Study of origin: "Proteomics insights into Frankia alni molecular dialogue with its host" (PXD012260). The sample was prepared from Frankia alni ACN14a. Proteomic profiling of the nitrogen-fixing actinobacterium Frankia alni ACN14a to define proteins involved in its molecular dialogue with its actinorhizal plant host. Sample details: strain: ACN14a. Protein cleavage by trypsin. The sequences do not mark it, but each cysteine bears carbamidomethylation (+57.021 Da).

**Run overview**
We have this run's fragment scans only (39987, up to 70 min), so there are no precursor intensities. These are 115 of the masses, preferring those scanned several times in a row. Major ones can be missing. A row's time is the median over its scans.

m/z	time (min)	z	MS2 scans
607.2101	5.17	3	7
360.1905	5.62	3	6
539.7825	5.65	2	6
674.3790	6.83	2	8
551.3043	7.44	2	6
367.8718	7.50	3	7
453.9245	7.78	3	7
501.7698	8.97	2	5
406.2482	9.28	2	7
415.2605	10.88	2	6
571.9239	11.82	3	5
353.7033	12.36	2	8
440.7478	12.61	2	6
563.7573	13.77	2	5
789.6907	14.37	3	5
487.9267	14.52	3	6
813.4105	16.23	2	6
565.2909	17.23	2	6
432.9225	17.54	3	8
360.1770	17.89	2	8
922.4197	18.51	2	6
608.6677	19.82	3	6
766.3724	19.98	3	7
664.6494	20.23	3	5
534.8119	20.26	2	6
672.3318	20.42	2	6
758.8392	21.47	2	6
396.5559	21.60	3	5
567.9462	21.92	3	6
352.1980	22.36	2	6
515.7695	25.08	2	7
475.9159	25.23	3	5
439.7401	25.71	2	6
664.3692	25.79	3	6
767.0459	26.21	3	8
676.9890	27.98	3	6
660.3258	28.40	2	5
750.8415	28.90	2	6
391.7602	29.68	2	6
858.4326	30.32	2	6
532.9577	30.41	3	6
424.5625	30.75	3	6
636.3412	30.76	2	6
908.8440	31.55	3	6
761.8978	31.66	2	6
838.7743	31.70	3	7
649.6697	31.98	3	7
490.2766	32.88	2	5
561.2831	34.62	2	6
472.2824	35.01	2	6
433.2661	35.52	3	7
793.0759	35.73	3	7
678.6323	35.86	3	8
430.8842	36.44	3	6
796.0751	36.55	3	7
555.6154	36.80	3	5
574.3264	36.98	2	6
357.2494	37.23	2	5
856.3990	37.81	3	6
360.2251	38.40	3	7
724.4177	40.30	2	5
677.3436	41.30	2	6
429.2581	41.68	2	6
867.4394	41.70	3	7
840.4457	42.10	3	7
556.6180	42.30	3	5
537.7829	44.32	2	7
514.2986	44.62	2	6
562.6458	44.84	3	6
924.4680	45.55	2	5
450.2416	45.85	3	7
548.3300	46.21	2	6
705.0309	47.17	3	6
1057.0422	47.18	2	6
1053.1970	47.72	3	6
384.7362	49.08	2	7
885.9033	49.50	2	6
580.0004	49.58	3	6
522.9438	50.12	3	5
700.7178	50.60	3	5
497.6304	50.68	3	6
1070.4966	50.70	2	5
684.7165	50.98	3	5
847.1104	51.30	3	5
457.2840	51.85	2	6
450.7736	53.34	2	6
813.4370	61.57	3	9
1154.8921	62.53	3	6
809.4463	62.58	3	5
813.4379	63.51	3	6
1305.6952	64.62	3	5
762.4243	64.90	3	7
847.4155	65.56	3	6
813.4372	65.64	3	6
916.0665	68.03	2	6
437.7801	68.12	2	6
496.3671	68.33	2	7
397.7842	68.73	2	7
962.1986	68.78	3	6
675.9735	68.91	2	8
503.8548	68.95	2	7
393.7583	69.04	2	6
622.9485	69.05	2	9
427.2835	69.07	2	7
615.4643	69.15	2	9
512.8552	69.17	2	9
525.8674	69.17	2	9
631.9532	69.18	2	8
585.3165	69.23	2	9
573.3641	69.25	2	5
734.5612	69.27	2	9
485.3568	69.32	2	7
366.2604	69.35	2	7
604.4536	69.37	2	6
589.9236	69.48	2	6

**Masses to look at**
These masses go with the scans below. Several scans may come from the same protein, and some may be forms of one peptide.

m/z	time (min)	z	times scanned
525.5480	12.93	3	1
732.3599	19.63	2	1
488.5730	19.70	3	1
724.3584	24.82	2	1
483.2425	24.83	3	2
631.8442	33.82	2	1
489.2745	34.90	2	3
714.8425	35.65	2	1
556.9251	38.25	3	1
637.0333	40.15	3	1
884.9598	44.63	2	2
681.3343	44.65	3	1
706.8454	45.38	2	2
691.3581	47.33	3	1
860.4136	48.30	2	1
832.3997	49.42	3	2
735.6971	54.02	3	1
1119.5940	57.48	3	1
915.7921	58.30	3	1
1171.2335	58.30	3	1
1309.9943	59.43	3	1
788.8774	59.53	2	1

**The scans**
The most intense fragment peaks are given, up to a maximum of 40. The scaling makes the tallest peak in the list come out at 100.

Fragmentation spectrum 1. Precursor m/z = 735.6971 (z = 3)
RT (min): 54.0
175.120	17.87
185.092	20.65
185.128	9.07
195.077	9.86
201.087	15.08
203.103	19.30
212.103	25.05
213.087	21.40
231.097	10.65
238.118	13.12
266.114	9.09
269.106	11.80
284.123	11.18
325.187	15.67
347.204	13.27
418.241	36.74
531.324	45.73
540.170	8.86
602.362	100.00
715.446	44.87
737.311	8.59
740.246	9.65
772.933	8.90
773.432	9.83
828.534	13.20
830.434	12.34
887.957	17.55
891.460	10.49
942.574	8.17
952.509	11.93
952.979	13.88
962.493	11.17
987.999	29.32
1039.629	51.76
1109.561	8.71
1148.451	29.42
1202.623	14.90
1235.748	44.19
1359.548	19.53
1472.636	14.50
Top candidate: ETAEDDGDHPVPNLLALAATR, 0.99
From: Methyltransferase (FRAAL3694, Q0RJH5)
Identified fragments: y6 602.36, y10 1039.63, y5 531.32, y7 715.45, y12 1235.75, y4 418.24, b11-H2O 1148.45, y19++ 988.00, internal PN 212.10, b2-H2O 213.09, b13-H2O 1359.55, a2 203.10, y1 175.12, y17++ 887.96, internal PNL 325.19, internal AE 201.09, b14-H2O 1472.64, y3 347.20, y8 828.53, b3-H2O 284.12, b2 231.10, y15++ isotope 773.43, internal LA 185.13, y15++ 772.93, b14-NH3++ 737.31, y9 942.57

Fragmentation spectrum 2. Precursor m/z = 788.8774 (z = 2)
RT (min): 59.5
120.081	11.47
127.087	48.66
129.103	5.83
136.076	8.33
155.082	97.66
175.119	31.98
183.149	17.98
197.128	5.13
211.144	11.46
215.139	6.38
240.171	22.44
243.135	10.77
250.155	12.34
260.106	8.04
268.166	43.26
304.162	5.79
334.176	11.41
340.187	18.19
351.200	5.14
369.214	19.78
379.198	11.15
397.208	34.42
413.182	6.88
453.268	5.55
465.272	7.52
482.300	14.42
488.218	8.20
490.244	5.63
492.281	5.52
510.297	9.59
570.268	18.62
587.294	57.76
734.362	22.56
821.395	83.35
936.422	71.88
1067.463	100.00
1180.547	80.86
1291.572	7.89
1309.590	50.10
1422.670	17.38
Top candidate: GPLELMDSFPWER, 0.99
From: Aldehyde dehydrogenase (FRAAL3552, Q0RJW5)
Identified fragments: y8 1067.46, b2 155.08, y6 821.40, y9 1180.55, y7 936.42, y4 587.29, y10 1309.59, a2 127.09, b3 268.17, b4 397.21, y1 175.12, y5 734.36, a3 240.17, a4 369.21, y4-NH3 570.27, internal PLE 340.19, internal PL-CO 183.15, y11 1422.67, a5 482.30, b3-H2O 250.16, Imm-F 120.08, internal PL 211.14, b4-H2O 379.20, internal LE 243.14, b5 510.30, y10-H2O 1291.57, internal PWE 413.18, internal LE-CO 215.14, y2 304.16, y3 490.24, internal PLEL 453.27, b5-H2O 492.28

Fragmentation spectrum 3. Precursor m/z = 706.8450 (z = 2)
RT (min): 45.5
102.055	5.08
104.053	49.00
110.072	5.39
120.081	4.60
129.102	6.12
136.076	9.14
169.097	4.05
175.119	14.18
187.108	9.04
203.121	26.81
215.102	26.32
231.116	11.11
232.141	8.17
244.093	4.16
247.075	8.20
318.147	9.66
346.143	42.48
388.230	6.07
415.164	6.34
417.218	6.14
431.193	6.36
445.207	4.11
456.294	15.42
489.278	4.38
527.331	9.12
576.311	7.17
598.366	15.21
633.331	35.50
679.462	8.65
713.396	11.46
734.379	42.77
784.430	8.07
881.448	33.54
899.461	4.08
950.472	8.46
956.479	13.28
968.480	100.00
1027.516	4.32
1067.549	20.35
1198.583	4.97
Top candidate: VDMVSFTGSTGVGR, 0.99
From: Aldehyde dehydrogenase (FRAAL3552, Q0RJW5)
Identified fragments: y10 968.48, Imm-M 104.05, y8 734.38, b3 346.14, y7 633.33, y9 881.45, internal MV-CO 203.12, b2 215.10, y11 1067.55, y1 175.12, internal MV 231.12, a3 318.15, a2 187.11, y10-H2O 950.47, internal DM 247.08, y2 232.14, y6 576.31, a4 417.22, y4 388.23, y12 1198.58, Imm-F 120.08, y5 489.28, b4 445.21

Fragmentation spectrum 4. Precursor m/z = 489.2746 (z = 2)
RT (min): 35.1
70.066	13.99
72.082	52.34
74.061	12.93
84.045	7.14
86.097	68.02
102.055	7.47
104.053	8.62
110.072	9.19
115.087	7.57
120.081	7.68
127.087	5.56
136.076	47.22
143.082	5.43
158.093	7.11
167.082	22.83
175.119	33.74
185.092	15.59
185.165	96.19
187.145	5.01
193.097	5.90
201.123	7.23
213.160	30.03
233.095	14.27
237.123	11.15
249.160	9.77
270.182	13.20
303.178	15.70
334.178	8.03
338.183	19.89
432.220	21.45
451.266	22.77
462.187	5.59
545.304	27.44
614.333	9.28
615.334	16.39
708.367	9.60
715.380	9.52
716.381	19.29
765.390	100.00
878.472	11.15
Top candidate: VLGYIEAGR, 0.99
From: Aldehyde dehydrogenase (FRAAL3552, Q0RJW5)
Identified fragments: y7 765.39, a2 185.17, Imm-L/I 86.10, Imm-V 72.08, Imm-Y 136.08, y1 175.12, b2 213.16, y5 545.30, y4 432.22, y3 303.18, b3 270.18, y8 878.47, y6 708.37, internal LGY 334.18, Imm-E 102.06, Imm-E-H2O 84.05, y1-NH3 158.09

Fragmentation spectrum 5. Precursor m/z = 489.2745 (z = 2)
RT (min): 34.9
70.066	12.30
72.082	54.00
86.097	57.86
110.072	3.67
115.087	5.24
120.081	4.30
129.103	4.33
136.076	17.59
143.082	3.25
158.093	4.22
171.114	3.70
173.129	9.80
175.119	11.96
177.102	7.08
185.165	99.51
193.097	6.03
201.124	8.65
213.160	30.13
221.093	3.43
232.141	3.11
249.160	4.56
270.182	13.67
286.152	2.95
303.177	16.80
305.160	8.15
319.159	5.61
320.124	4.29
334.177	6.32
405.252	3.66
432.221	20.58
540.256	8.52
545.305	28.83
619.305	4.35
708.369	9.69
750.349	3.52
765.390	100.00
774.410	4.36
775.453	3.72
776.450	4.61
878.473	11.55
The same precursor as scan 4 and at about the same time. Shared peaks include that scan's b3, y1, y3, y4, y5, y6, y7 and y8.
Top candidate: VLGYIEAGR, 0.99
From: Aldehyde dehydrogenase (FRAAL3552, Q0RJW5)
Identified fragments: y7 765.39, a2 185.17, Imm-L/I 86.10, Imm-V 72.08, b2 213.16, y5 545.31, y4 432.22, Imm-Y 136.08, y3 303.18, b3 270.18, y1 175.12, y8 878.47, y6 708.37, internal LGY 334.18, internal GY-CO 193.10, y1-NH3 158.09, internal LG 171.11, internal GY 221.09, y2 232.14, y3-NH3 286.15

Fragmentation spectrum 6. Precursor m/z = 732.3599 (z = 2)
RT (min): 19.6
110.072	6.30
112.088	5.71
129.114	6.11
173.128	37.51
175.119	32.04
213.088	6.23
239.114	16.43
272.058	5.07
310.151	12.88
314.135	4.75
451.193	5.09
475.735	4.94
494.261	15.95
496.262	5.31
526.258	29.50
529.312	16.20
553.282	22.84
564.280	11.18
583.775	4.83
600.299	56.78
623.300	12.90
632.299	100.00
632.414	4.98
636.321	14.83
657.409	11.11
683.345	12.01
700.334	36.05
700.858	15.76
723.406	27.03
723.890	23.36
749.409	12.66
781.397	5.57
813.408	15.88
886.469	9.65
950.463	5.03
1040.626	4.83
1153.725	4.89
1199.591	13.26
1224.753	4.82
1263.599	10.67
Top candidate: SLPDTHLM(+15.99)GPSHR, 0.99
From: Aldehyde dehydrogenase (FRAAL3552, Q0RJW5)
Identified fragments: y11++ 632.30, y11-CH4SO++ 600.30, a2 173.13, y1 175.12, y9++ 526.26, y5 553.28, internal TH 239.11, y9-CH4SO++ 494.26, y7 813.41, y6-CH4SO 636.32, y11-CH4SO 1199.59, y11-H2O++ 623.30, y7-CH4SO 749.41, internal PDTHL 564.28, y11 1263.60, y8-CH4SO 886.47, Imm-H 110.07, internal PD 213.09, Imm-R 129.11, Imm-R-NH3 112.09, y4 496.26, internal PDTH 451.19, y8 950.46, y8++ 475.74, y10++ 583.78, internal PDT 314.14

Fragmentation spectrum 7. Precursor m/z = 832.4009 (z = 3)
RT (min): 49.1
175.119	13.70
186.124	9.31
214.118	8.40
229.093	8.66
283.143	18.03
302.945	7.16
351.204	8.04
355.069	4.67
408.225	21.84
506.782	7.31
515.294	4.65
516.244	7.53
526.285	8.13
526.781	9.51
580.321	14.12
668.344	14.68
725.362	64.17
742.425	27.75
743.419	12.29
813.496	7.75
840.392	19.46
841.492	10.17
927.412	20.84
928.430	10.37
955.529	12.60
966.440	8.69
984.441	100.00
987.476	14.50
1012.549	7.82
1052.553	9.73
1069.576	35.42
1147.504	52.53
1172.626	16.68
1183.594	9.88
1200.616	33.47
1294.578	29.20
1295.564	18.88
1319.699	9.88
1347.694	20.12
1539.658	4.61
Top candidate: IRTGSINVNGGMFYGSDGPYGGFK isolated at M+1, 0.99
From: Aldehyde dehydrogenase (FRAAL3552, Q0RJW5)
Identified fragments: y10 984.44, y7 725.36, y11 1147.50, b11 1069.58, b12 1200.62, y12 1294.58, b7 742.43, y4 408.23, y9 927.41, b13 1347.69, y8 840.39, a12 1172.63, y6 668.34, b9 955.53, b8 841.49, b12-NH3 1183.59, a13 1319.70, b11-NH3 1052.55, b11-NH3++ 526.78, b3++ 186.12, y10-H2O 966.44, internal NGG 229.09, internal NV 214.12, b11-H2O++ 526.29, y3 351.20, b10 1012.55, a8 813.50, b10++ 506.78, b5 515.29, y15 1539.66

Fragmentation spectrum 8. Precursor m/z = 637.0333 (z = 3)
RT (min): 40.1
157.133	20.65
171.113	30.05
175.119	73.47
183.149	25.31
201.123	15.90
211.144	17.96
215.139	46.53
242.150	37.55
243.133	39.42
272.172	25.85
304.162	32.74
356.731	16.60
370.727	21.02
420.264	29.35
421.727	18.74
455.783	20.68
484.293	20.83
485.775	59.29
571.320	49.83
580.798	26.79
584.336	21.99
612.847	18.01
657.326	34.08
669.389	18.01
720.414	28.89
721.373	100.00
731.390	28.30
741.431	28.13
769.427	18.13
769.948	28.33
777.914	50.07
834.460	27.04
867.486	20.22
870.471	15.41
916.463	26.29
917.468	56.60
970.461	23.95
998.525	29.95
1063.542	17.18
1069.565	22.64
Top candidate: RRGLSAVVAGAEGLPLADR isolated at M+1, 0.99
From: Methyltransferase (FRAAL3694, Q0RJH5)
Identified fragments: y1 175.12, y5 571.32, y10 998.53, b8++ 420.26, y7 741.43, y11 1069.57, b12++ 584.34, b7++ 370.73, b10++ 484.29, b9++ 455.78, b18++ 867.49, b13++ 612.85, b14++ 669.39, y8 870.47

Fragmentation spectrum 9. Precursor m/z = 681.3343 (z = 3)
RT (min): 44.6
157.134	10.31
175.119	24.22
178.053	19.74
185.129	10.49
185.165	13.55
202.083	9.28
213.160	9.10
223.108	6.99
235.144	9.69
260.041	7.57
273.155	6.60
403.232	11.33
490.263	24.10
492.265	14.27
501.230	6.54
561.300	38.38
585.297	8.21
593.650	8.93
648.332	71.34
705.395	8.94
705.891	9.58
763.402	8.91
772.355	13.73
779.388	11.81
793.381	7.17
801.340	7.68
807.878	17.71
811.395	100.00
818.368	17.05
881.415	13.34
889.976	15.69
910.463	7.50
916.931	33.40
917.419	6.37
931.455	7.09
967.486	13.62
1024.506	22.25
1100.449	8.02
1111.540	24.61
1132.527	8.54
Top candidate: IANDSPYGLSGGVYSASVER, 0.99
From: Aldehyde dehydrogenase (FRAAL3552, Q0RJW5)
Identified fragments: y7 811.40, y6 648.33, y5 561.30, y11 1111.54, y1 175.12, y4 490.26, y10 1024.51, b8 818.37, y9 967.49, y3 403.23, b2 185.13, a2 157.13, internal SGG 202.08, b12 1132.53, b8-NH3 801.34, y8 910.46, y7-H2O 793.38, b9 931.46, b5 501.23

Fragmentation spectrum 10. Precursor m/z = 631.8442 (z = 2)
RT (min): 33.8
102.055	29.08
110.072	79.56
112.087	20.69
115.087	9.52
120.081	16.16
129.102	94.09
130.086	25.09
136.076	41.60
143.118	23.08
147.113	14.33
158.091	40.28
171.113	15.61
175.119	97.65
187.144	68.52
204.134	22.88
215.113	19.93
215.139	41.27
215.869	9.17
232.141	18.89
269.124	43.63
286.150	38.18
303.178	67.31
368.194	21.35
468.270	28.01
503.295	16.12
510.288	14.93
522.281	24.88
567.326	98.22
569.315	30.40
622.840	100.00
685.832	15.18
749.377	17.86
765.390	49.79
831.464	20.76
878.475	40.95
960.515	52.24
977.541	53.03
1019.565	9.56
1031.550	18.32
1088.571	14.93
Relative to scan 4, the neutral mass is about 285.14 Da heavier. The peaks in common include that scan's y1, y3, y7 and y8.
Top candidate: ERVLGYIEAGR, 0.99
From: Aldehyde dehydrogenase (FRAAL3552, Q0RJW5)
Identified fragments: prec-H2O++ 622.84, y10++ 567.33, y1 175.12, y3 303.18, y9 977.54, b8 960.52, y7 765.39, b2-NH3 269.12, Imm-Y 136.08, y8 878.48, y1-NH3 158.09, b2 286.15, a1 102.06, internal LG-CO 143.12, b3-NH3 368.19, Imm-R-NH3 112.09, y2-NH3 215.11, y2 232.14, b9 1031.55, internal LG 171.11, b10 1088.57

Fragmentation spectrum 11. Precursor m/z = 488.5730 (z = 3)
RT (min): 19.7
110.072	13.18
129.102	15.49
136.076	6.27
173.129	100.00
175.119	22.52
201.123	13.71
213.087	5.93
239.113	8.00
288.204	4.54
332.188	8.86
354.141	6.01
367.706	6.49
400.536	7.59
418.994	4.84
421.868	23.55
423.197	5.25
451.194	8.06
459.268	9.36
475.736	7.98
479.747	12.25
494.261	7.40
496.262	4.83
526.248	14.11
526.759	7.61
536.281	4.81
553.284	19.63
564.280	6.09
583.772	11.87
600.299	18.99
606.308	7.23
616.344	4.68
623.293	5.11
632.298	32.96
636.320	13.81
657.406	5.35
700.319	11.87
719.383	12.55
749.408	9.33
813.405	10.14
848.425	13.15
Same neutral mass as scan 6, in a different charge state and at about the same time. The peaks in common include that scan's y1, y4, y5, y7, y8++, y10++ and y11++.
Top candidate: SLPDTHLM(+15.99)GPSHR, 0.99
From: Aldehyde dehydrogenase (FRAAL3552, Q0RJW5)
Identified fragments: a2 173.13, y11++ 632.30, y11+++ 421.87, y1 175.12, y5 553.28, y11-CH4SO++ 600.30, y6-CH4SO 636.32, b2 201.12, Imm-H 110.07, y10++ 583.77, y6 700.32, y7 813.41, y7-CH4SO 749.41, internal PDTH 451.19, internal TH 239.11, y8++ 475.74, internal PDTHL 564.28, internal DTH 354.14, internal PD 213.09, y11-H2O++ 623.29, y4 496.26

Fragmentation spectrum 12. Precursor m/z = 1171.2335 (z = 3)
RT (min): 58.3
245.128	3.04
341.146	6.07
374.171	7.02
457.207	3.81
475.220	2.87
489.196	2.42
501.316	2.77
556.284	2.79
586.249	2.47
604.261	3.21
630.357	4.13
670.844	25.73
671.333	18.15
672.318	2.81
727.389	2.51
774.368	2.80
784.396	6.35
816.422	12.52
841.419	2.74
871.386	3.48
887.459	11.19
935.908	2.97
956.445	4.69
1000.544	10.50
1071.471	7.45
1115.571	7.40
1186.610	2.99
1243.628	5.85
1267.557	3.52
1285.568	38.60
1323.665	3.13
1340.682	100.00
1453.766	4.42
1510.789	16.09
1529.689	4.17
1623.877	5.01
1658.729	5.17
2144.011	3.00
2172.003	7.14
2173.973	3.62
Top candidate: RADAAADLGDDVDPFETELGLPGADLAGEELNVR, 0.99
From: dUTPase (FRAAL2122, Q0RNW5)
Identified fragments: y13 1340.68, b13 1285.57, y13++ 670.84, y15 1510.79, y7 816.42, y8 887.46, y9 1000.54, b11 1071.47, y10 1115.57, b21 2172.00, internal PFE 374.17, b8 784.40, internal PGAD 341.15, y12 1243.63, b16 1658.73, y16 1623.88, b10 956.45, y14 1453.77, b15 1529.69, y5 630.36, b13-H2O 1267.56, b17-H2O++ 871.39, internal PFETE 604.26, y13-NH3 1323.67, internal PF 245.13, a21 2144.01, y11 1186.61, b18-H2O++ 935.91, internal PFET 475.22, b6 556.28, y4 501.32, b9 841.42, y14++ 727.39, internal DPFE 489.20

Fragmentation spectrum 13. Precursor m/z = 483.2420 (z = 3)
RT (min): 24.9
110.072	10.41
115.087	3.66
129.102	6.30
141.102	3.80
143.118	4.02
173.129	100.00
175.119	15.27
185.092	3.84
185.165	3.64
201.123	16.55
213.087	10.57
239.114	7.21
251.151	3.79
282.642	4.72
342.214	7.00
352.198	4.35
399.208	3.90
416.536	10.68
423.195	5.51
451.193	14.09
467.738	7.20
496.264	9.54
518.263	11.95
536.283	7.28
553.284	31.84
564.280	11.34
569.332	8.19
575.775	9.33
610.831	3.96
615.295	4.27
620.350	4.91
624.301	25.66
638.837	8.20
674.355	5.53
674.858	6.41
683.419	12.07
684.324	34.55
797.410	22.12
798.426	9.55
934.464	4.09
Relative to scan 11, this peptide measures about 15.99 Da lighter. The peaks in common include scan 11's b2, y1, y4 and y5. Shifted by that mass, divided by the ion's charge: scan 11's y6 to 684.32, y7 to 797.41, y8++ to 467.74, y10++ to 575.78, y11++ to 624.30.
Top candidate: SLPDTHLMGPSHR, 0.99
From: Aldehyde dehydrogenase (FRAAL3552, Q0RJW5)
Identified fragments: a2 173.13, y6 684.32, y5 553.28, y11++ 624.30, y7 797.41, b2 201.12, y1 175.12, internal PDTH 451.19, y9++ 518.26, internal PDTHL 564.28, y11+++ 416.54, internal PD 213.09, Imm-H 110.07, y4 496.26, y10++ 575.78, internal TH 239.11, y8++ 467.74, internal THL 352.20, y11-H2O++ 615.30, y8 934.46, y3 399.21, internal PS 185.09, internal HL 251.15

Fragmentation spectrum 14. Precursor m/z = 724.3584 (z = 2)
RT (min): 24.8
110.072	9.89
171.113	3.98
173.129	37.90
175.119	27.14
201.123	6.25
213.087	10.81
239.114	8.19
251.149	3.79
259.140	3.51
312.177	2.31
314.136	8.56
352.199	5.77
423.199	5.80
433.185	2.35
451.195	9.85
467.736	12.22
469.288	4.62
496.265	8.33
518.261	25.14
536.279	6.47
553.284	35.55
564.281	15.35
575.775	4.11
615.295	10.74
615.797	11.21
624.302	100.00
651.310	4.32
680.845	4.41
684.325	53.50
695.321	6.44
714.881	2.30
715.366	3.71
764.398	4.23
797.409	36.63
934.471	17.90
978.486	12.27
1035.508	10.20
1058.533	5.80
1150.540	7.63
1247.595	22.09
Same neutral mass as scan 13, in a different charge state and at about the same time. The peaks in common include that scan's y5, y6, y7, y8, y8++, y9++, y10++ and y11++.
Top candidate: SLPDTHLMGPSHR, 0.99
From: Aldehyde dehydrogenase (FRAAL3552, Q0RJW5)
Identified fragments: y11++ 624.30, y6 684.33, a2 173.13, y7 797.41, y5 553.28, y1 175.12, y9++ 518.26, y11 1247.60, y8 934.47, internal PDTHL 564.28, y8++ 467.74, y11-H2O++ isotope 615.80, internal PD 213.09, y11-H2O++ 615.30, y9 1035.51, Imm-H 110.07, internal PDTH 451.20, internal PDT 314.14, y4 496.27, internal TH 239.11, y10 1150.54, internal PDTHLM 695.32, b2 201.12, internal THL 352.20, y12++ 680.85, b6 651.31, b7 764.40, y10++ 575.78, internal HL 251.15, y2 312.18

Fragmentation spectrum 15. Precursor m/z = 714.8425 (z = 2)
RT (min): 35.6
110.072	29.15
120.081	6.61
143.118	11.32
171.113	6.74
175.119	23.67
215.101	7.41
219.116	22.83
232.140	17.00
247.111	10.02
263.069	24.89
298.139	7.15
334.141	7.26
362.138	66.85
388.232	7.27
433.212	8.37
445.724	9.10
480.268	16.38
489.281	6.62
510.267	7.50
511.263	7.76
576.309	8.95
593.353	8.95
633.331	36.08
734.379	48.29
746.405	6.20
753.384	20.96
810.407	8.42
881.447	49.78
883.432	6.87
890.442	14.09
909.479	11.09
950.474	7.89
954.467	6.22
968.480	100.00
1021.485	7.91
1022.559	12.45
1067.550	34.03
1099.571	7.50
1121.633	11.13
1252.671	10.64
Compared with scan 3, this peptide measures about 15.99 Da heavier. The peaks in common include that scan's y4, y5, y6, y7, y8, y9, y10 and y11. Shifted by that mass: that scan's b3 to 362.14.
Top candidate: VDM(+15.99)VSFTGSTGVGR, 0.99
From: Aldehyde dehydrogenase (FRAAL3552, Q0RJW5)
Identified fragments: y10 968.48, b3 362.14, y9 881.45, y8 734.38, y7 633.33, y11 1067.55, internal DM(+15.99) 263.07, y1 175.12, internal M(+15.99)V-CO 219.12, y2 232.14, internal M(+15.99)V 247.11, y6 576.31, y10-H2O 950.47, b2 215.10, y4 388.23, a3 334.14, b3-CH4SO 298.14, y5 489.28, Imm-F 120.08

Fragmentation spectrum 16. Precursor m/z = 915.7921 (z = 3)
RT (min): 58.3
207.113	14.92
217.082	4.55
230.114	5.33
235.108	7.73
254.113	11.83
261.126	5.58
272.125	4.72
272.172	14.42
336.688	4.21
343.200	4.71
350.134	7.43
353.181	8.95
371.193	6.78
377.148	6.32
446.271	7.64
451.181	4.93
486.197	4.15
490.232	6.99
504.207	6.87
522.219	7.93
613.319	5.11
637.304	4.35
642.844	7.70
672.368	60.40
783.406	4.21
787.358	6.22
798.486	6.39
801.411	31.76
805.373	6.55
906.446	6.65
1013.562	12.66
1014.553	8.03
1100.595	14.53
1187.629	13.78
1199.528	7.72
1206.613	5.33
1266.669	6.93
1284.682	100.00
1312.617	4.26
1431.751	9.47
Top candidate: no peptide assigned

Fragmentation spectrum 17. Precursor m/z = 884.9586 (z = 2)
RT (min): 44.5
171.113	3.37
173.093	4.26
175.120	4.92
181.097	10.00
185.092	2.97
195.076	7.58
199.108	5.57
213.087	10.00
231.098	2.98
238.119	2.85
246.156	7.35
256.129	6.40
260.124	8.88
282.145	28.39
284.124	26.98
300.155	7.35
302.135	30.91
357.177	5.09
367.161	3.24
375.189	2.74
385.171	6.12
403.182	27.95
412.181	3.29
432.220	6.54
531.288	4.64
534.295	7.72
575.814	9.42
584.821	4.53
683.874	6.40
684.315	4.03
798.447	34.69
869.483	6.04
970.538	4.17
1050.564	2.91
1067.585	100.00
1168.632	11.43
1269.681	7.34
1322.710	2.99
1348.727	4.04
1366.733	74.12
Top candidate: (+42.01)-TSATPTTPTAPAVVGEAR, 0.99
From: Aldehyde dehydrogenase (FRAAL3552, Q0RJW5)
Identified fragments: y11 1067.59, y14 1366.73, y8 798.45, b3 302.14, internal TPT-H2O 282.15, b4 403.18, b3-H2O 284.12, y12 1168.63, internal TP-H2O 181.10, b2-H2O 213.09, y12-H2O++ 575.81, internal SAT 260.12, y11++ 534.30, y2 246.16, internal TPT 300.16, y13 1269.68, y4 432.22, y14++ 683.87, b4-H2O 385.17, y9 869.48, internal TP 199.11, internal SATP 357.18, y1 175.12, y5 531.29, y12++ 584.82, internal AT 173.09, y10 970.54, y14-H2O 1348.73, b7-H2O 684.32, internal AV 171.11, b2 231.10, y11-NH3 1050.56, a4 375.19

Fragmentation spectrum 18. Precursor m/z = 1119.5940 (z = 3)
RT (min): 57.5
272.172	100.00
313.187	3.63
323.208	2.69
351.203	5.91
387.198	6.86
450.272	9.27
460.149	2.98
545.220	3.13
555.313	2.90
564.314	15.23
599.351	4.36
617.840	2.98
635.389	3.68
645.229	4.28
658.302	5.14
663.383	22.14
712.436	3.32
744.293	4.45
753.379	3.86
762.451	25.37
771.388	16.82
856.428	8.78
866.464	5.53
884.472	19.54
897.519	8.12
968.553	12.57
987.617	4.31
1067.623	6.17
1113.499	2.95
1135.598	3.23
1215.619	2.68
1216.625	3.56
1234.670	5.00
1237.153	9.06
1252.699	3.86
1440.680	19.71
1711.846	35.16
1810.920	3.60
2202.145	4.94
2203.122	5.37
Top candidate: LIAEQTDIPPGVVNVVPCSDNAVAGQLLVDPR, 0.90
From: Aldehyde dehydrogenase (FRAAL3552, Q0RJW5)
Identified fragments: y2 272.17, y16 1711.85, b8 884.47, b7 771.39, internal PPGVVN 564.31, y9 968.55, internal PPGVV 450.27, y24++ 1237.15, y16++ 856.43, y8 897.52, y3 387.20, y10 1067.62, internal PPGV 351.20, b8-H2O 866.46, b12 1234.67, y5 599.35, internal PCSDNA 645.23, y12 1252.70, b7-H2O 753.38, internal VVN 313.19, y17 1810.92, y6 712.44, b11 1135.60, internal PCSD 460.15, b5 555.31

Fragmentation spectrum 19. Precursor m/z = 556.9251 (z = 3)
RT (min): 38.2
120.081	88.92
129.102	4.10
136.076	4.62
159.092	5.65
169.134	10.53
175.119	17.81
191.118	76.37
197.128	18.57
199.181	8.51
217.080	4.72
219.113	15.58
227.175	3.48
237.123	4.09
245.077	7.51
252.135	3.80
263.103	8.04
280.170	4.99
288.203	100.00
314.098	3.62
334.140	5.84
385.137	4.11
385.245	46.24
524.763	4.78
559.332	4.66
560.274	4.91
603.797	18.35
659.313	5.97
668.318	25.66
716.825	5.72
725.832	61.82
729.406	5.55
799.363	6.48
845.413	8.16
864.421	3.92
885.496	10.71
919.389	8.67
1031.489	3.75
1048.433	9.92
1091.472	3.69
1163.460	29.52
Top candidate: AFDESAWSTDRDLR, 0.99
From: Aldehyde dehydrogenase (FRAAL3552, Q0RJW5)
Identified fragments: y2 288.20, Imm-F 120.08, a2 191.12, y12++ 725.83, y11++ 668.32, y10++ 603.80, y1 175.12, b2 219.11, y7-NH3 845.41, internal FD 263.10, internal DE 245.08, y13++ 799.36, y11-H2O++ 659.31, b3 334.14, y12-H2O++ 716.83, Imm-W 159.09, y4++ 280.17, y8++ 524.76, internal ES 217.08, y4 559.33, y8-NH3 1031.49

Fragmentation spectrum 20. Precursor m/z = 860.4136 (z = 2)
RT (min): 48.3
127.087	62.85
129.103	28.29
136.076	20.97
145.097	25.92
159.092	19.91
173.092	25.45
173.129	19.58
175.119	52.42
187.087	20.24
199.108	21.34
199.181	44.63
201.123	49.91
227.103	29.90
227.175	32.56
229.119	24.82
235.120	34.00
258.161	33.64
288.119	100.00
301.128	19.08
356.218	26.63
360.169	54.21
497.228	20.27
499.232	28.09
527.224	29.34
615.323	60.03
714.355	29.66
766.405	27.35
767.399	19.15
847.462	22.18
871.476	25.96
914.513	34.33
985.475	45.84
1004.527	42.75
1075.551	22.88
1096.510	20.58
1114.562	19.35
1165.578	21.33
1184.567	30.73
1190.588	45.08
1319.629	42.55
Top candidate: TADIEDASEQSLEALK, 0.90
From: dUTPase (FRAAL2122, Q0RNW5)
Identified fragments: b3 288.12, y11 1190.59, y9 1004.53, y12 1319.63, y1-H2O 129.10, a2 145.10, b2 173.09, y10 1075.55

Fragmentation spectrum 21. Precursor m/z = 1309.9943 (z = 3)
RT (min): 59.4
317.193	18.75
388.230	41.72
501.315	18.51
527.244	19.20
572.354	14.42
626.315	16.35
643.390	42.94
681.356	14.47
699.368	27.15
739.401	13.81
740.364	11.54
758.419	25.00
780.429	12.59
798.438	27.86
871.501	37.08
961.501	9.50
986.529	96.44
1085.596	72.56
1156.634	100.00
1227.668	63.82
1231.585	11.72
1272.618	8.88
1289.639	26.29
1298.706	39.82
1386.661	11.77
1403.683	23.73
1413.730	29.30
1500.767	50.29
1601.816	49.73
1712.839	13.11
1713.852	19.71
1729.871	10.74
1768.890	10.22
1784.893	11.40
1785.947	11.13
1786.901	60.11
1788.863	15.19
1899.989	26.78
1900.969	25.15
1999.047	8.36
Top candidate: LVEATGGAVYDNVNPATEQVLGQTSDAAAVDLDAAIAAAR, 0.99
From: Aldehyde dehydrogenase (FRAAL3552, Q0RJW5)
Identified fragments: y12 1156.63, y10 986.53, y11 1085.60, y13 1227.67, y19 1786.90, y16 1500.77, y17 1601.82, y7 643.39, y4 388.23, y14 1298.71, y9 871.50, y15 1413.73, b9 798.44, b8 699.37, y20 1899.99, b13 1289.64, y8 758.42, b14 1403.68, y18-NH3 isotope 1713.85, internal PATEQ 527.24, y3 317.19, y5 501.32, internal PATEQV 626.32, b8-H2O 681.36, y6 572.35, y18-NH3 1712.84, b9-H2O 780.43, b14-NH3 1386.66, y37-H2O++ 1784.89, y18 1729.87, y19-H2O 1768.89, b10 961.50, b13-NH3 1272.62, y21 1999.05

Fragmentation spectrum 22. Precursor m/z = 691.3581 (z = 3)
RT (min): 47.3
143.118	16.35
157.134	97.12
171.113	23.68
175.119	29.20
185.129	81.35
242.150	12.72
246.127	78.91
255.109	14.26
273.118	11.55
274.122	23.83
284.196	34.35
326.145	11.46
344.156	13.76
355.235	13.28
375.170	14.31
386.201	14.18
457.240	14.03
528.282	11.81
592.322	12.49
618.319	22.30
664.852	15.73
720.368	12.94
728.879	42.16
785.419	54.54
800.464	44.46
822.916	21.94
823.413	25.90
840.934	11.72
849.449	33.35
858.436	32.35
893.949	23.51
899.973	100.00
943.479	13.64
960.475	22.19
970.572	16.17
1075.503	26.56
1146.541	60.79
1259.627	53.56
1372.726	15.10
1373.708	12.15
Top candidate: CLTQLQQALEGEREQLR, 0.90
From: Aldehyde dehydrogenase (FRAAL3552, Q0RJW5)
Identified fragments: y15++ 899.97, a2 246.13, y13++ 785.42, y12++ 728.88, y14++ 849.45, y1 175.12, b2 274.12, y11++ 664.85, b3 375.17, b8 943.48, y12-NH3++ 720.37, y4-NH3 528.28, y14-NH3++ 840.93
Probable second peptide in the scan: AIVAAGGSAIIADLNDERGEK, charge 3, m/z 690.70; its peaks: b2 185.13, b3 284.20, b4 355.24, y5 618.32, y8 960.48, y9 1075.50, y10 1146.54, y11 1259.63

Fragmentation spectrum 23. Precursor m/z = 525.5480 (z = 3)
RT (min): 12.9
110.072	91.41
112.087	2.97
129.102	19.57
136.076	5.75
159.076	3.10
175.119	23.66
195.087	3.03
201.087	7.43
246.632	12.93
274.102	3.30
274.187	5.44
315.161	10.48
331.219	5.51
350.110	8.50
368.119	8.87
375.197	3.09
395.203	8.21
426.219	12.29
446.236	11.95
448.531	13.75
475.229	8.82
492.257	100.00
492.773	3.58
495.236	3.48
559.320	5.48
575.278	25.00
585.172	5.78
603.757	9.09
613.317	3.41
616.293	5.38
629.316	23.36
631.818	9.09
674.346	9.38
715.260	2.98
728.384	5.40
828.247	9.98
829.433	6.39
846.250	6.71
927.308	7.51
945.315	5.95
Top candidate: DDHGCCTVHPGYR isolated at M+1, 0.99
From: Methyltransferase (FRAAL3694, Q0RJH5)
Identified fragments: y4 492.26, Imm-H 110.07, y1 175.12, y5 629.32, y11+++ 448.53, y4++ 246.63, y5++ 315.16, b7-H2O 828.25, y10++ 603.76, b3 368.12, y4-NH3 475.23, b3-H2O 350.11, y3 395.20, b8-H2O 927.31, b7 846.25, y7 829.43, b8 945.32, b5 585.17, Imm-Y 136.08, y6 728.38, y8++ 495.24, internal HG 195.09, Imm-R-NH3 112.09

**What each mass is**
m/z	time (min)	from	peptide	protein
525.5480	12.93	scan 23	DDHGCCTVHPGYR isolated at M+1	Methyltransferase (Q0RJH5)
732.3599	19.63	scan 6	SLPDTHLM(+15.99)GPSHR	Aldehyde dehydrogenase (Q0RJW5)
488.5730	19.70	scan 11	SLPDTHLM(+15.99)GPSHR	Aldehyde dehydrogenase (Q0RJW5)
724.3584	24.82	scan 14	SLPDTHLMGPSHR	Aldehyde dehydrogenase (Q0RJW5)
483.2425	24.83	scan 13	SLPDTHLMGPSHR	Aldehyde dehydrogenase (Q0RJW5)
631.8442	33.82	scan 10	ERVLGYIEAGR	Aldehyde dehydrogenase (Q0RJW5)
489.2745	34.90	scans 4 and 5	VLGYIEAGR	Aldehyde dehydrogenase (Q0RJW5)
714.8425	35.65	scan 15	VDM(+15.99)VSFTGSTGVGR	Aldehyde dehydrogenase (Q0RJW5)
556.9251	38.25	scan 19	AFDESAWSTDRDLR	Aldehyde dehydrogenase (Q0RJW5)
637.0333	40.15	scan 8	RRGLSAVVAGAEGLPLADR isolated at M+1	Methyltransferase (Q0RJH5)
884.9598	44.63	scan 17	(+42.01)-TSATPTTPTAPAVVGEAR	Aldehyde dehydrogenase (Q0RJW5)
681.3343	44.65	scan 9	IANDSPYGLSGGVYSASVER	Aldehyde dehydrogenase (Q0RJW5)
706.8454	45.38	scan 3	VDMVSFTGSTGVGR	Aldehyde dehydrogenase (Q0RJW5)
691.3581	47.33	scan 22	CLTQLQQALEGEREQLR	Aldehyde dehydrogenase (Q0RJW5)
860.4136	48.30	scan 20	TADIEDASEQSLEALK	dUTPase (Q0RNW5)
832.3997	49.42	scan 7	IRTGSINVNGGMFYGSDGPYGGFK isolated at M+1	Aldehyde dehydrogenase (Q0RJW5)
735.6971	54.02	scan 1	ETAEDDGDHPVPNLLALAATR	Methyltransferase (Q0RJH5)
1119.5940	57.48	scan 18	LIAEQTDIPPGVVNVVPCSDNAVAGQLLVDPR	Aldehyde dehydrogenase (Q0RJW5)
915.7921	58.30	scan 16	unknown	-
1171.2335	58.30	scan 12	RADAAADLGDDVDPFETELGLPGADLAGEELNVR	dUTPase (Q0RNW5)
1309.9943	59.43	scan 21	LVEATGGAVYDNVNPATEQVLGQTSDAAAVDLDAAIAAAR	Aldehyde dehydrogenase (Q0RJW5)
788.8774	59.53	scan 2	GPLELMDSFPWER	Aldehyde dehydrogenase (Q0RJW5)

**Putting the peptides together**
- Scans 1, 8 and 23: 3 peptides of Methyltransferase (FRAAL3694, Q0RJH5). These scans cover residues 92-110, 161-173 and 215-235 of its 241 residues.
- Scans 2, 3, 4, 5, 6, 7, 9, 10, 11, 13, 14, 15, 17, 18, 19, 21 and 22: 12 peptides of Aldehyde dehydrogenase (FRAAL3552, Q0RJW5). These scans cover residues 2-19, 26-65, 67-80, 83-99, 128-153, 208-253, 352-362, 422-441 and 449-472 of its 499 residues.
- Scans 12 and 20: 2 peptides of dUTPase (FRAAL2122, Q0RNW5). These scans cover residues 10-25 and 28-61 of its 97 residues.